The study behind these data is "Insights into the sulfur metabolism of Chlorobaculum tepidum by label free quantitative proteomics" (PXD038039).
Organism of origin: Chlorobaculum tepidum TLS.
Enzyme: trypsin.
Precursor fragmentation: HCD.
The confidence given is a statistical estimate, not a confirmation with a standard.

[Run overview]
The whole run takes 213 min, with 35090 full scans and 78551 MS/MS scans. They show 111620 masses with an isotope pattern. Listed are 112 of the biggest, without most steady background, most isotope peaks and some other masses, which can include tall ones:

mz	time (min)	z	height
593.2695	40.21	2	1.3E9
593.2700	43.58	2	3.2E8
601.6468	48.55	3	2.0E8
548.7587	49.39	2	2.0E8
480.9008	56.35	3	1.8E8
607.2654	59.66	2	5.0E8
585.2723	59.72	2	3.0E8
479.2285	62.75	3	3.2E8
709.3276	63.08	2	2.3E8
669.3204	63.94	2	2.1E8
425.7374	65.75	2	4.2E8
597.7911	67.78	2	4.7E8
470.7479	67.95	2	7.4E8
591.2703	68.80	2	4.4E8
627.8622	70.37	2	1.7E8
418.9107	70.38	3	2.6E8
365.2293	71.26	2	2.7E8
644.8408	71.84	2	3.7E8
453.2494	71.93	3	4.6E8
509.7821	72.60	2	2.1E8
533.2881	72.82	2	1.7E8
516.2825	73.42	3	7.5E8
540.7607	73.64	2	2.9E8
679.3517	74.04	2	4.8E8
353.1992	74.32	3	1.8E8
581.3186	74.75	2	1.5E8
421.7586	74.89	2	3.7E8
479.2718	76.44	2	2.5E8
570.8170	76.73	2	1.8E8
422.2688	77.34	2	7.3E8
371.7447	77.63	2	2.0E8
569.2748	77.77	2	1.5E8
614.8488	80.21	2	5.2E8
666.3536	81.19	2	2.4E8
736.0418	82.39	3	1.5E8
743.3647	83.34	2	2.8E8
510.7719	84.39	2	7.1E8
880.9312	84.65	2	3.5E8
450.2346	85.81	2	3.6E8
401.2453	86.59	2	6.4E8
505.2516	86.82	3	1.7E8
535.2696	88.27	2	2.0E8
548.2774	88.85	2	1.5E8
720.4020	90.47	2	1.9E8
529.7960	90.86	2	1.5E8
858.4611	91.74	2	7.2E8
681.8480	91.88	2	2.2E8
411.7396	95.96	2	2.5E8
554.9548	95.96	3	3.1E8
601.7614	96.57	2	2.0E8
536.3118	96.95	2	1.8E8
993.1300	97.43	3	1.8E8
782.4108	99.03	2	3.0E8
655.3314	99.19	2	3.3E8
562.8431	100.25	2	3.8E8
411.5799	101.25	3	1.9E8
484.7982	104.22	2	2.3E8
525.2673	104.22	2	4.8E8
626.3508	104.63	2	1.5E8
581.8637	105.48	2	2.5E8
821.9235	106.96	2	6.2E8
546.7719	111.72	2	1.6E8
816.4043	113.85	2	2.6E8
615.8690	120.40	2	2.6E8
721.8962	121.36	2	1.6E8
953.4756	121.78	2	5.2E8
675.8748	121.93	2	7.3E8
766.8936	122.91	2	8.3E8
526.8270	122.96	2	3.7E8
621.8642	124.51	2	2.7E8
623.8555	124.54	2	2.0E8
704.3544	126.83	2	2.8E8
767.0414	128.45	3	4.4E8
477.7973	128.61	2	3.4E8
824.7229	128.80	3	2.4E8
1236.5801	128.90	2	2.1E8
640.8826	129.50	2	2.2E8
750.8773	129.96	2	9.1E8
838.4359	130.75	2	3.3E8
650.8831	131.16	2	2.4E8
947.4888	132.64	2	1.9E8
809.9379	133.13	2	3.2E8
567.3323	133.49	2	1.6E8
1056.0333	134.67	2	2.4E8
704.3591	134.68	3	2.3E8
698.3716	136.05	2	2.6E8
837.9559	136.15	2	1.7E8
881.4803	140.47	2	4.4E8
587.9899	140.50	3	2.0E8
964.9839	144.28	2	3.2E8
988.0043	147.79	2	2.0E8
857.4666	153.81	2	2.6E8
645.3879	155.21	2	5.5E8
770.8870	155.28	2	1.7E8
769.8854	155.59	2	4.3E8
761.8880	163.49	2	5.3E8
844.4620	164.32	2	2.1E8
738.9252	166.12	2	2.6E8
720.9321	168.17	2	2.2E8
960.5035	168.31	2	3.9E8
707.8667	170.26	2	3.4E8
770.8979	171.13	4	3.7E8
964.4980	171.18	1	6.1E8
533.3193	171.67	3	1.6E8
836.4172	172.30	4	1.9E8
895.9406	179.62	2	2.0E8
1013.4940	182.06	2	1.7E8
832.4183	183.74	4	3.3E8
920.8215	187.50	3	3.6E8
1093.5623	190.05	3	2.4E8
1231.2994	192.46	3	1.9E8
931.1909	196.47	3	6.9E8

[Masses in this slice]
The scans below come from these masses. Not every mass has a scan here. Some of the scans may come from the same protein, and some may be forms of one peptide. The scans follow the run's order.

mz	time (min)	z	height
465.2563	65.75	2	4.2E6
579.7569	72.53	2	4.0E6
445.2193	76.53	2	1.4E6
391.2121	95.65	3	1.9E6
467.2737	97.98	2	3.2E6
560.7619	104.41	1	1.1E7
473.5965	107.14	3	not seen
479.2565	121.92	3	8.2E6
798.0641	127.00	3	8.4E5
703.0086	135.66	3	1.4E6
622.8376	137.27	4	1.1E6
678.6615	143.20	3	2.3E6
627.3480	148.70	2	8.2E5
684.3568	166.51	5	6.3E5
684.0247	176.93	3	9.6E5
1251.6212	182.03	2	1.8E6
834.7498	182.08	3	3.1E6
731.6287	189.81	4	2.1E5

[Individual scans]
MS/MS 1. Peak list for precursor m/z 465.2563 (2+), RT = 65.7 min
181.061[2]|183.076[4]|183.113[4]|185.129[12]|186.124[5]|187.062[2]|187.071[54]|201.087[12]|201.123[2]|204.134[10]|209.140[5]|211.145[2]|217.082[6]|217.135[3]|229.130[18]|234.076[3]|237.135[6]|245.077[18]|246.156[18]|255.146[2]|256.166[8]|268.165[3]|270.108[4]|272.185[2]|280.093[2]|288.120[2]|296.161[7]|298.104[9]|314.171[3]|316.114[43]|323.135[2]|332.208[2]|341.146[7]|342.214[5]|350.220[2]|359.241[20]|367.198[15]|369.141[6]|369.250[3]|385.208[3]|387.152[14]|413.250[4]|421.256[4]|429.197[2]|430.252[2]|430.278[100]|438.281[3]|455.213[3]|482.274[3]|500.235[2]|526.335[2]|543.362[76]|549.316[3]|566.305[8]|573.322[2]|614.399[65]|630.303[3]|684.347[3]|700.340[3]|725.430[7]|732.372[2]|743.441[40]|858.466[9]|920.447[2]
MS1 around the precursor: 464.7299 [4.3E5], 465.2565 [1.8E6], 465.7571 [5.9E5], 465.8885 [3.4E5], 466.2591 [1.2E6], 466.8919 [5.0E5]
Best hit: ADEAIAIAR, probability 99%
Source protein: D-glycero-D-manno-heptose-1,7-bisphosphate 7-phosphatase (gmhB, Q8KAY7)
Annotated peaks:
mz,ion
246.156,y(2) +AR
359.241,y(3) +I
430.278,y(4) +A
543.362,y(5) +I
272.185,y(5)(2+)
614.399,y(6) +A
743.441,y(7) +E
858.466,y(8) +D
187.071,b(2) +AD
316.114,b(3) +E
387.152,b(4) +A
500.235,b(5) +I
229.130,y(2)-NH3
342.214,y(3)-NH3
413.250,y(4)-NH3
526.335,y(5)-NH3
725.430,y(7)-H2O
298.104,b(3)-H2O
369.141,b(4)-H2O
288.120,a(3)
183.076,int EA-H2O
185.129,int AI
201.087,int EA
217.082,int DE-CO
245.077,int DE
256.166,int AIA
296.161,int EAI-H2O
314.171,int EAI
369.250,int AIAI
385.208,int EAIA
429.197,int DEAI

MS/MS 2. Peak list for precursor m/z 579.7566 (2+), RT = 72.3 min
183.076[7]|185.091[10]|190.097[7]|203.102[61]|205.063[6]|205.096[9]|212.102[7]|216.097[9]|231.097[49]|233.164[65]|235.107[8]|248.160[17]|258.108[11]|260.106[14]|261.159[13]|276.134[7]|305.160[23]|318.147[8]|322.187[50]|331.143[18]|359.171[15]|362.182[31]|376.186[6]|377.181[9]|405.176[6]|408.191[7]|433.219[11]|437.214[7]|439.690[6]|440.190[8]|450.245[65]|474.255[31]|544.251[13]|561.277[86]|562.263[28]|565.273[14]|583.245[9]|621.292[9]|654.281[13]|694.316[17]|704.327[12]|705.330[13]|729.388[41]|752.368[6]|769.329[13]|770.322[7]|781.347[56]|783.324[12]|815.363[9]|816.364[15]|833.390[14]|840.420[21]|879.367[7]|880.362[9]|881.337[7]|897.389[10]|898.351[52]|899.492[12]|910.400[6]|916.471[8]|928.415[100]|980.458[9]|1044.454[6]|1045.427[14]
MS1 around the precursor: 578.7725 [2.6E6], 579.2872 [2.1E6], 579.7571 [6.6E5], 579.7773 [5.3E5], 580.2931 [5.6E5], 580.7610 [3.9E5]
Best hit: TEFSEQDFR, probability 99%
Source protein: Glutamate--cysteine ligase (CT1876, Q8KBB3)
Annotated peaks:
mz,ion
322.187,y(2) +FR
437.214,y(3) +D
565.273,y(4) +Q
694.316,y(5) +E
781.347,y(6) +S
928.415,y(7) +F
231.097,b(2) +TE
305.160,y(2)-NH3
910.400,y(7)-H2O
203.102,a(2)

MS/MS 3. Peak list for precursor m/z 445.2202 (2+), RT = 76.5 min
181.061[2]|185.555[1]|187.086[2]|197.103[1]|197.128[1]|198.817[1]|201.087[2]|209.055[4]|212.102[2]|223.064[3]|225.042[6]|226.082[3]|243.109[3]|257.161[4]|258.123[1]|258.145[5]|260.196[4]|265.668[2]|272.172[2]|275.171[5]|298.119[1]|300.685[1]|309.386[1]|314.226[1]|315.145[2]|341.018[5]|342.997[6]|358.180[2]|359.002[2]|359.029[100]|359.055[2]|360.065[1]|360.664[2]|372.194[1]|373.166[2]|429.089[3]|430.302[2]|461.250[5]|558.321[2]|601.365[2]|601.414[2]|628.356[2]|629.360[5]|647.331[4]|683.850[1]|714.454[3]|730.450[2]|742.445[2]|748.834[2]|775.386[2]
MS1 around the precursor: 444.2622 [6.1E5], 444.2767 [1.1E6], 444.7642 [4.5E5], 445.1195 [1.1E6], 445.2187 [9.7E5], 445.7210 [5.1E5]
Best hit: NGAWWQK, probability 90%
Source protein: Glutamate--cysteine ligase (CT1876, Q8KBB3)
Annotated peaks:
mz,ion
275.171,y(2) +QK
461.250,y(3) +W
647.331,y(4) +W
775.386,y(6) +GA
243.109,b(3) +NGA
257.161,y(2)-H2O
258.145,y(2)-NH3
226.082,b(3)-NH3

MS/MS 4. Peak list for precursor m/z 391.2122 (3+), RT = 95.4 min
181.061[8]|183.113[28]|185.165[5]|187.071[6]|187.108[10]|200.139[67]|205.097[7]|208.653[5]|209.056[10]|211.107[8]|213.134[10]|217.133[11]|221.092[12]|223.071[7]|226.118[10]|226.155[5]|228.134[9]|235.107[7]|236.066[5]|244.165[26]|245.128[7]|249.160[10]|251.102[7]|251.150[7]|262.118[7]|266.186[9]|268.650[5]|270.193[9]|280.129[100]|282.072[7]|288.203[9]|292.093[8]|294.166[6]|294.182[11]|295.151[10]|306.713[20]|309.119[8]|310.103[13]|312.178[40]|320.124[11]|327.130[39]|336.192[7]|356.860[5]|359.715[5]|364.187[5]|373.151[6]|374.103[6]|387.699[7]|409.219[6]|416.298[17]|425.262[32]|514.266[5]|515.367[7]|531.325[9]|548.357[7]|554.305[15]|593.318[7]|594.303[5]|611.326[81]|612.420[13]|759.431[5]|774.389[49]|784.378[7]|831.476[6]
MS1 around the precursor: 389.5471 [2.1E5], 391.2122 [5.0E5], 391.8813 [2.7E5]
Best hit: NLGLYGELHR, probability 99%
Source protein: Glycosyl transferase (CT0362, Q8KFG4)
Annotated peaks:
mz,ion
312.178,y(2) +HR
425.262,y(3) +L
213.134,y(3)(2+)
554.305,y(4) +E
611.326,y(5) +G
774.389,y(6) +Y
387.699,y(6)(2+)
228.134,b(2) +NL
294.166,y(2)-H2O
295.151,y(2)-NH3
268.650,y(4)-H2O(2+)
593.318,y(5)-H2O
594.303,y(5)-NH3
211.107,b(2)-NH3
200.139,a(2)

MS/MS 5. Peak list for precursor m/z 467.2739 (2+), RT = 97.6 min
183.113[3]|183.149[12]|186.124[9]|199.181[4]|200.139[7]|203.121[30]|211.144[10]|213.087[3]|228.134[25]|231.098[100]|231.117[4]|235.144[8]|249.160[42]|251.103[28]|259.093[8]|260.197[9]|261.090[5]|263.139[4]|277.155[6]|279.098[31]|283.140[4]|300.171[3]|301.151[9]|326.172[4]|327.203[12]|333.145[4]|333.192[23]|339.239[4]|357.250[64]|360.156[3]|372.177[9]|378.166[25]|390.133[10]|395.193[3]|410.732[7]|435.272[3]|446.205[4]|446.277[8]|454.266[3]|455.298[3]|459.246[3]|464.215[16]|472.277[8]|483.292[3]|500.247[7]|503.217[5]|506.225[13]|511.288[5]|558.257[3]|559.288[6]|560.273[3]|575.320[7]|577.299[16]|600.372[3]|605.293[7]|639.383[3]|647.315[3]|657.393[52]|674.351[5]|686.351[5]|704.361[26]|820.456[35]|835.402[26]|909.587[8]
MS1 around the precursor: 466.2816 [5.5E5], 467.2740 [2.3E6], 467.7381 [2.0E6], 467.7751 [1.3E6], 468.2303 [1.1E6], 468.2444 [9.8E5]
Best hit: TPFSAGLLK, probability 60%
Source protein: Magnesium-chelatase, subunit D/I family (CT0420, Q8KFA7), if the peptide is right
Annotated peaks:
mz,ion
260.197,y(2) +LK
674.351,b(7)
Looks chimeric with: VMEELWK, charge 2, m/z 467.74; its peaks: b(2) 231.117, y(2) 333.192, b(3) 360.156, y(3) 446.277, y(4) 575.320, y(5) 704.361, y(6) 835.402

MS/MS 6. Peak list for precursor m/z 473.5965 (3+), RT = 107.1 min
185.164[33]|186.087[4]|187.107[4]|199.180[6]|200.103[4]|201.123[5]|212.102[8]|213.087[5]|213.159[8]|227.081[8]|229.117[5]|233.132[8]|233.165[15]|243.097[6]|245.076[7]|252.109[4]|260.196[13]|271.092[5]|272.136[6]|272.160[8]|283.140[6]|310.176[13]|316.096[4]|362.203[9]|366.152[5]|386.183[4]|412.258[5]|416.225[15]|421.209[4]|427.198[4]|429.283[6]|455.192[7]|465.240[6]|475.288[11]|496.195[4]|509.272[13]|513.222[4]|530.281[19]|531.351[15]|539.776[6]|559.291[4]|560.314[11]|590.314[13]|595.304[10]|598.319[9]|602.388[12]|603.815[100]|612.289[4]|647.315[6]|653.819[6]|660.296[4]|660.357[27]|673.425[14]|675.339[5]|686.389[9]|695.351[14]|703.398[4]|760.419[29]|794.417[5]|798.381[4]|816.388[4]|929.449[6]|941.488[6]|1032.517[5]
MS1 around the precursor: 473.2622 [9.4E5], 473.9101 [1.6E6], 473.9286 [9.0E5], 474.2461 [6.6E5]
Best hit: VLFLDRDGTINR, probability 99%
Source protein: D-glycero-D-manno-heptose-1,7-bisphosphate 7-phosphatase (gmhB, Q8KAY7)
Annotated peaks:
mz,ion
560.314,y(5)
675.339,y(6) +D
416.225,y(7)(2+) +R
530.281,y(9)(2+) +LD
603.815,y(10)(2+) +F
660.357,y(11)(2+) +L
213.159,b(2) +VL
509.272,b(9)(2+)
272.136,y(2)-NH3
929.449,y(8)-NH3
595.304,y(10)-NH3(2+)
185.164,a(2)
201.123,int LD-CO
229.117,int LD
272.160,int GTI

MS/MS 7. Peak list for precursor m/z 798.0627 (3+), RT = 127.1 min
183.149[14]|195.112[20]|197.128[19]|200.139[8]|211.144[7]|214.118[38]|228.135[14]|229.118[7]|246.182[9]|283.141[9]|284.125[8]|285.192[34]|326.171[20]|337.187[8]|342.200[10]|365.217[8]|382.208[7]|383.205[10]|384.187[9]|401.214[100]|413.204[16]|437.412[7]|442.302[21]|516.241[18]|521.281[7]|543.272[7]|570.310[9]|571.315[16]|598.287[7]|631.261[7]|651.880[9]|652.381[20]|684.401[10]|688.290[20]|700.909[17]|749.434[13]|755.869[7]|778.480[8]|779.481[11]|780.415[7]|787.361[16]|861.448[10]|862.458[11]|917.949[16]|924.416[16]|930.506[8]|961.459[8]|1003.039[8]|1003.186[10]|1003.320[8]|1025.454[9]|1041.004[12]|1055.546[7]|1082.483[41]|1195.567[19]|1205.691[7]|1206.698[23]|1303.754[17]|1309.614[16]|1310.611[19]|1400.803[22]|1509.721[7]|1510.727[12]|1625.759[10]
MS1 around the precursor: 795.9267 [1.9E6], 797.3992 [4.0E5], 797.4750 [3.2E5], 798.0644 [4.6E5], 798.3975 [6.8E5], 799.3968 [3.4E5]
Best hit: VGGVSASPLDSLNLGTHVGDDPER, probability 99%
Source protein: Purine nucleoside phosphorylase (CT0026, Q8KGE2)
Annotated peaks:
mz,ion
401.214,y(3) +PER
516.241,y(4) +D
631.261,y(5) +D
688.290,y(6) +G
787.361,y(7) +V
924.416,y(8) +H
1025.454,y(9) +T
1082.483,y(10) +G
1195.567,y(11) +L
598.287,y(11)(2+)
1309.614,y(12) +N
1509.721,y(14) +SL
917.949,y(17)(2+) +PLD
961.459,y(18)(2+) +S
214.118,b(3) +VGG
383.205,y(3)-H2O
384.187,y(3)-NH3
382.208,b(5)-H2O
326.171,int PLD
413.204,int SPLD
1310.611,y(12) M+1
1510.727,y(14) M+1

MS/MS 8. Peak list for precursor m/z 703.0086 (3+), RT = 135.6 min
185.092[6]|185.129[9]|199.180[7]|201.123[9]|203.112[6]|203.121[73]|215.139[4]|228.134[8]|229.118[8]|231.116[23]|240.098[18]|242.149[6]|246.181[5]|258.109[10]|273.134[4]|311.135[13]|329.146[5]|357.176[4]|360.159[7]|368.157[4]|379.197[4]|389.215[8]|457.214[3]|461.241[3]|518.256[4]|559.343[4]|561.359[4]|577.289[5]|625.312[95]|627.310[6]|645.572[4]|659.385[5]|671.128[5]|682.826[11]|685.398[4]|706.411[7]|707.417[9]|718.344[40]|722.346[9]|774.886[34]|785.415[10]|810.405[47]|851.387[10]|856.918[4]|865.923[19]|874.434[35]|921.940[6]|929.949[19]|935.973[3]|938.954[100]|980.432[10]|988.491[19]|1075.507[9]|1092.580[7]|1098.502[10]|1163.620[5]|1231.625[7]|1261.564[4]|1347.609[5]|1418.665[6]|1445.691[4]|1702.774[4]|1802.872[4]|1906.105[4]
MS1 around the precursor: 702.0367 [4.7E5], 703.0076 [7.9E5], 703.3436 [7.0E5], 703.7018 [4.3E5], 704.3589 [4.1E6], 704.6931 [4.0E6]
Best hit: MVEQAIADLREEGFEVDR, probability 99%
Source protein: D-glycero-D-manno-heptose-1,7-bisphosphate 7-phosphatase (gmhB, Q8KAY7)
Annotated peaks:
mz,ion
389.215,y(3) +VDR
518.256,y(4) +E
722.346,y(6) +GF
851.387,y(7) +E
980.432,y(8) +E
625.312,y(10)(2+) +LR
682.826,y(11)(2+) +D
718.344,y(12)(2+) +A
774.886,y(13)(2+) +I
810.405,y(14)(2+) +A
874.434,y(15)(2+) +Q
938.954,y(16)(2+) +E
988.491,y(17)(2+) +V
231.116,b(2) +MV
360.159,b(3) +E
1347.609,y(11)-NH3
1418.665,y(12)-NH3
865.923,y(15)-NH3(2+)
929.949,y(16)-H2O(2+)
203.121,a(2)
185.129,int AI
201.123,int VE-CO
229.118,int VE
240.098,int EQ-H2O
258.109,int EQ
311.135,int EQA-H2O
329.146,int EQA
357.176,int VEQ

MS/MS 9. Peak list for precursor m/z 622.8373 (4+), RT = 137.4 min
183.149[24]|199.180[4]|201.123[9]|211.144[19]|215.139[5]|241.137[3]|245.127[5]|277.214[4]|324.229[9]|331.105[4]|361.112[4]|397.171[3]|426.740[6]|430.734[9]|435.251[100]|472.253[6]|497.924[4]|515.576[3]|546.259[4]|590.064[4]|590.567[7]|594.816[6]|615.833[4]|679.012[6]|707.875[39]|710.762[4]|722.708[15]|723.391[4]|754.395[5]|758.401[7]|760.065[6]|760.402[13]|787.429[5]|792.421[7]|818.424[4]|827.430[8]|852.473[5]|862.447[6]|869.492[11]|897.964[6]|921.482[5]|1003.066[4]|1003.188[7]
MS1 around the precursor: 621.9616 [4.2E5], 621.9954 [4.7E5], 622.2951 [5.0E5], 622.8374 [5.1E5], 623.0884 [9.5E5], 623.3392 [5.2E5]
Best hit: IPLLEQAAHTPSFVDPTGRPVSR, probability 90%
Source protein: Glutamate--cysteine ligase (CT1876, Q8KBB3)
Annotated peaks:
mz,ion
869.492,y(8)
435.251,y(8)(2+)
615.833,y(11)(2+) +FVD
707.875,y(13)(2+) +PS
472.253,y(13)(3+)
758.401,y(14)(2+) +T
862.447,y(16)(2+) +AH
897.964,y(17)(2+) +A
760.065,y(21)(3+)
792.421,y(22)(3+) +P
211.144,b(2) +IP
324.229,b(3) +L
245.127,y(2)-NH3
852.473,y(8)-NH3
426.740,y(8)-NH3(2+)
183.149,a(2)
546.259,int PSFVD
760.402,y(21)(3+) M+1

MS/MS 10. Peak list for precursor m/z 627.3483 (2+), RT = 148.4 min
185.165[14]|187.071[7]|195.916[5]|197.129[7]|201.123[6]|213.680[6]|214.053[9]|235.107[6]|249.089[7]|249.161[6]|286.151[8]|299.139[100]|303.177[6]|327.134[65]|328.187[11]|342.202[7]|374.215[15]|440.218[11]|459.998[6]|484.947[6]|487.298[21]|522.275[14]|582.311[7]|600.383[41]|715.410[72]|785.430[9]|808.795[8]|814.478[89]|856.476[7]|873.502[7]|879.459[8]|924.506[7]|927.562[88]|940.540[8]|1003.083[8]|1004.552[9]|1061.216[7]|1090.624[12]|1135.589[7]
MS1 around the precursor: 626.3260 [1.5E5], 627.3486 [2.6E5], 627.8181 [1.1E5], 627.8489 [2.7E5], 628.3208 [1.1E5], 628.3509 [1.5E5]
Best hit: YYLVDILAQR, probability 99%
Source protein: Glutamate--cysteine ligase (CT1876, Q8KBB3)
Annotated peaks:
mz,ion
303.177,y(2) +QR
374.215,y(3) +A
487.298,y(4) +L
600.383,y(5) +I
715.410,y(6) +D
814.478,y(7) +V
927.562,y(8) +L
1090.624,y(9) +Y
327.134,b(2) +YY
440.218,b(3) +L
286.151,y(2)-NH3
299.139,a(2)
328.187,int LVD
342.202,int DIL

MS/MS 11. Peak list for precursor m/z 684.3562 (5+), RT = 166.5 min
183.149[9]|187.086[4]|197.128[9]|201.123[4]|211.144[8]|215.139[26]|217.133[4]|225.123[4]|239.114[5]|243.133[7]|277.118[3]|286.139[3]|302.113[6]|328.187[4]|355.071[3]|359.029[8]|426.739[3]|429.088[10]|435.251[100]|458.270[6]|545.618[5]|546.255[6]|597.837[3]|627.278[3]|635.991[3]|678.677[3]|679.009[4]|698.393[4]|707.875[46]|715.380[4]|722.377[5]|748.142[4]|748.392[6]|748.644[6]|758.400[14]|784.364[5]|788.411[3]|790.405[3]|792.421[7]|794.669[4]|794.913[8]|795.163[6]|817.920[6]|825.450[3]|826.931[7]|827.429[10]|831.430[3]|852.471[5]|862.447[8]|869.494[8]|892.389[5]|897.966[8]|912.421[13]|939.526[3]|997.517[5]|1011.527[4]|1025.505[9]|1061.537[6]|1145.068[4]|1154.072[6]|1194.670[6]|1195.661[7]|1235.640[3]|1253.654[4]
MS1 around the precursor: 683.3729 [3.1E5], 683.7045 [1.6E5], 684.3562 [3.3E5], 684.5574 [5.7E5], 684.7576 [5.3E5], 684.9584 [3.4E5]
Relative to scan 9, this peptide measures about 929.42 Da heavier. Shared peaks include scan 9's y(8), y(8)(2+), y(13)(2+), y(14)(2+), y(16)(2+), y(17)(2+) and y(22)(3+). Moved by the same mass: that scan's b(3) to 1253.654 (b(10) here).
Best hit: ELWDETRIPLLEQAAHTPSFVDPTGRPVSR, probability 90%
Source protein: Glutamate--cysteine ligase (CT1876, Q8KBB3)
Annotated peaks:
mz,ion
458.270,y(4)
869.494,y(8)
435.251,y(8)(2+)
707.875,y(13)(2+)
758.400,y(14)(2+) +T
826.931,y(15)(2+) +H
862.447,y(16)(2+) +A
897.966,y(17)(2+) +A
722.377,y(20)(3+) +LEQ
792.421,y(22)(3+) +PL
243.133,b(2) +EL
1253.654,b(10)
748.392,b(12)(2+) +LE
852.471,y(8)-NH3
426.739,y(8)-NH3(2+)
817.920,y(15)-H2O(2+)
225.123,b(2)-H2O
912.421,b(7)-H2O
1025.505,b(8)-H2O
1235.640,b(10)-H2O
215.139,a(2)
183.149,int IP-CO
197.128,int PV
211.144,int IP
239.114,int HT
286.139,int TPS
302.113,int WD
546.255,int PSFVD
827.429,y(15)(2+) M+1

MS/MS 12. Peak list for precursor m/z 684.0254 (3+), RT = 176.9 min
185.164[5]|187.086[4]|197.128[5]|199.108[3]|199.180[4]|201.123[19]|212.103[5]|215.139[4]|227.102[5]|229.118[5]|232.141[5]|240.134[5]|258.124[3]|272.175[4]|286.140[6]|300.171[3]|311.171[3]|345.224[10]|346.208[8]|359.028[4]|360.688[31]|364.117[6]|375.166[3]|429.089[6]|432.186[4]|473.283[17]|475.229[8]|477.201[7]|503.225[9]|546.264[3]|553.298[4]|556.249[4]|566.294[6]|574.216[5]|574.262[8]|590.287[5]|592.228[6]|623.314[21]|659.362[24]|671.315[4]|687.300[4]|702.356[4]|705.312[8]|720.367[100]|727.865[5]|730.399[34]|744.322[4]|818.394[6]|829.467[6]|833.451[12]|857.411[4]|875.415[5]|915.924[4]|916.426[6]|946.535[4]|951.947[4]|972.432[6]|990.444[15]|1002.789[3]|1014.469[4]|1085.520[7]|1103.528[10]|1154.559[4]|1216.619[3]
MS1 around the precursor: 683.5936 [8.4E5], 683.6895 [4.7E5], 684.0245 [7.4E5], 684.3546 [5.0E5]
Best hit: DIDTM[Oxidation]ILDGLIIPGGYGAAK isolated at M+1, probability 90%
Source protein: Es1 family protein (CT1680, Q8KBV2)
Annotated peaks:
mz,ion
346.208,y(4)
566.294,y(6) +GY
623.314,y(7) +G
720.367,y(8) +P
360.688,y(8)(2+)
833.451,y(9) +I
946.535,y(10) +I
229.118,b(2) +DI
592.228,b(5) +DTM[Oxidation]
705.312,b(6) +I
818.394,b(7) +L
990.444,b(9) +DG
1103.528,b(10) +L
1216.619,b(11) +I
574.216,b(5)-H2O
687.300,b(6)-H2O
972.432,b(9)-H2O
1085.520,b(10)-H2O
201.123,a(2)
212.103,int PGG
286.140,int LDG
364.117,int DTM[Oxidation]
375.166,int PGGY
432.186,int PGGYG
477.201,int IDTM[Oxidation]
503.225,int PGGYGA
Looks chimeric with: AAFDQHKNELWLFDDAVAWQLGR, charge 4, m/z 683.34; its peaks: y(2) 232.141, y(3) 345.224, y(4) 473.283, y(5) 659.362, y(6) 730.399, y(7) 829.467, b(10) 1154.559

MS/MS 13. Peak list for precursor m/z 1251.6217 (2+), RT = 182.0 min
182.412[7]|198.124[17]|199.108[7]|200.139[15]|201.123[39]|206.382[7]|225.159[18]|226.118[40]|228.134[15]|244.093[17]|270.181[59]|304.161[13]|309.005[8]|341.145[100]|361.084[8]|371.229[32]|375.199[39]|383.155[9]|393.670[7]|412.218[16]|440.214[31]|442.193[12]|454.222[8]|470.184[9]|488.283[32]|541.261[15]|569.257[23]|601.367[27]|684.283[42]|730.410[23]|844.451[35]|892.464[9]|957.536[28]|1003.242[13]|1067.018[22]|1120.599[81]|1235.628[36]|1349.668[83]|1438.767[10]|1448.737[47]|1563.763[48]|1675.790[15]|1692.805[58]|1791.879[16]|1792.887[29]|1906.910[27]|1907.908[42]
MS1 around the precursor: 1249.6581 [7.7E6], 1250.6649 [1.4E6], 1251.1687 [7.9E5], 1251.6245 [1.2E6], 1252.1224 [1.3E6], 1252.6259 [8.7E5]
Best hit: GIVTPQDVEDVNDYLNELLAER, probability 99%
Source protein: D-glycero-D-manno-heptose-1,7-bisphosphate 7-phosphatase (gmhB, Q8KAY7)
Annotated peaks:
mz,ion
304.161,y(2) +ER
375.199,y(3) +A
488.283,y(4) +L
601.367,y(5) +L
730.410,y(6) +E
844.451,y(7) +N
957.536,y(8) +L
1120.599,y(9) +Y
1235.628,y(10) +D
1349.668,y(11) +N
1448.737,y(12) +V
1563.763,y(13) +D
1692.805,y(14) +E
1791.879,y(15) +V
1906.910,y(16) +D
270.181,b(3) +GIV
371.229,b(4) +T
1675.790,y(14)-NH3
198.124,int PQ-CO
199.108,int TP
200.139,int LN-CO
201.123,int VT
226.118,int PQ
228.134,int LN
244.093,int QD
341.145,int PQD
440.214,int PQDV
442.193,int TPQD
569.257,int PQDVE
684.283,int PQDVED
1792.887,y(15) M+1
1907.908,y(16) M+1

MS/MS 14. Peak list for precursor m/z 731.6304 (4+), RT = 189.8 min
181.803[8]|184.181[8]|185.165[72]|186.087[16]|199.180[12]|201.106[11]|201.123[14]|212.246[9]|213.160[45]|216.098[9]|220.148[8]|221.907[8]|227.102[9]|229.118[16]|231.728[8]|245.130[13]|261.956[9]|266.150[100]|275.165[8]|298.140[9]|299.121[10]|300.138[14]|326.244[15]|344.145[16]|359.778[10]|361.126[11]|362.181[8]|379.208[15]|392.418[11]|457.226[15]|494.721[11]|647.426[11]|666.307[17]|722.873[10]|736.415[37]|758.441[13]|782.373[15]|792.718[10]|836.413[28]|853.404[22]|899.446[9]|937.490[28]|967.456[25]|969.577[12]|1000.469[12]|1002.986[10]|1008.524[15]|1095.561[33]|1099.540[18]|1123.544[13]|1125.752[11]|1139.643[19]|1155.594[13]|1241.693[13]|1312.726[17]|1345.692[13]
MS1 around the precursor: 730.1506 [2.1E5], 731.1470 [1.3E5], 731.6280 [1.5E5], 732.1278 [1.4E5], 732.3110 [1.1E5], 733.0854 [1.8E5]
Best hit: TAAFYNVAHVLSAPMAALSANSPFLFGR, probability 60%
Source protein: Glutamate--cysteine ligase (CT1876, Q8KBB3), if the peptide is right
Annotated peaks:
mz,ion
379.208,y(3) +FGR
736.415,y(6) +PFL
937.490,y(8) +NS
1008.524,y(9) +A
1095.561,y(10) +S
1345.692,b(13)
362.181,y(3)-NH3

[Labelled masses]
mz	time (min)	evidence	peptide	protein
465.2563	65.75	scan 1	ADEAIAIAR	gmhB
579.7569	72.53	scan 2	TEFSEQDFR	Glutamate--cysteine ligase (Q8KBB3)
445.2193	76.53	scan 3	NGAWWQK	Glutamate--cysteine ligase (Q8KBB3)
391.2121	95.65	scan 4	NLGLYGELHR	Glycosyl transferase (Q8KFG4)
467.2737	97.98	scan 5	TPFSAGLLK (uncertain)	Magnesium-chelatase, subunit D/I family (Q8KFA7), if the peptide is right
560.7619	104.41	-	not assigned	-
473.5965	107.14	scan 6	VLFLDRDGTINR	gmhB
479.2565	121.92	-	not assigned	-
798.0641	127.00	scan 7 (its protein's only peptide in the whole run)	VGGVSASPLDSLNLGTHVGDDPER	Purine nucleoside phosphorylase (Q8KGE2) (rests on one peptide)
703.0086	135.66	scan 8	MVEQAIADLREEGFEVDR	gmhB
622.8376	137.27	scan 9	IPLLEQAAHTPSFVDPTGRPVSR	Glutamate--cysteine ligase (Q8KBB3)
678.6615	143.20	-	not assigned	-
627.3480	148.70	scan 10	YYLVDILAQR	Glutamate--cysteine ligase (Q8KBB3)
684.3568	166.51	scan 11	ELWDETRIPLLEQAAHTPSFVDPTGRPVSR	Glutamate--cysteine ligase (Q8KBB3)
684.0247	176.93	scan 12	DIDTM[Oxidation]ILDGLIIPGGYGAAK isolated at M+1	Es1 family protein (Q8KBV2)
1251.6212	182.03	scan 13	GIVTPQDVEDVNDYLNELLAER	gmhB
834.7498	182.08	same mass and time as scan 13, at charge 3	GIVTPQDVEDVNDYLNELLAER	gmhB
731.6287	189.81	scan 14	TAAFYNVAHVLSAPMAALSANSPFLFGR (uncertain)	Glutamate--cysteine ligase (Q8KBB3), if the peptide is right

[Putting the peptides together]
- Scans 1, 6, 8 and 13: 4 peptides of D-glycero-D-manno-heptose-1,7-bisphosphate 7-phosphatase (gmhB, Q8KAY7). These scans cover residues 6-17, 35-43, 61-82 and 116-133 of its 199 residues.
- Scans 2, 3, 9, 10 and 11: 5 peptides of Glutamate--cysteine ligase (CT1876, Q8KBB3). These scans cover residues 16-24, 239-268, 432-441 and 447-453 of its 485 residues. Scan 14 may belong here too.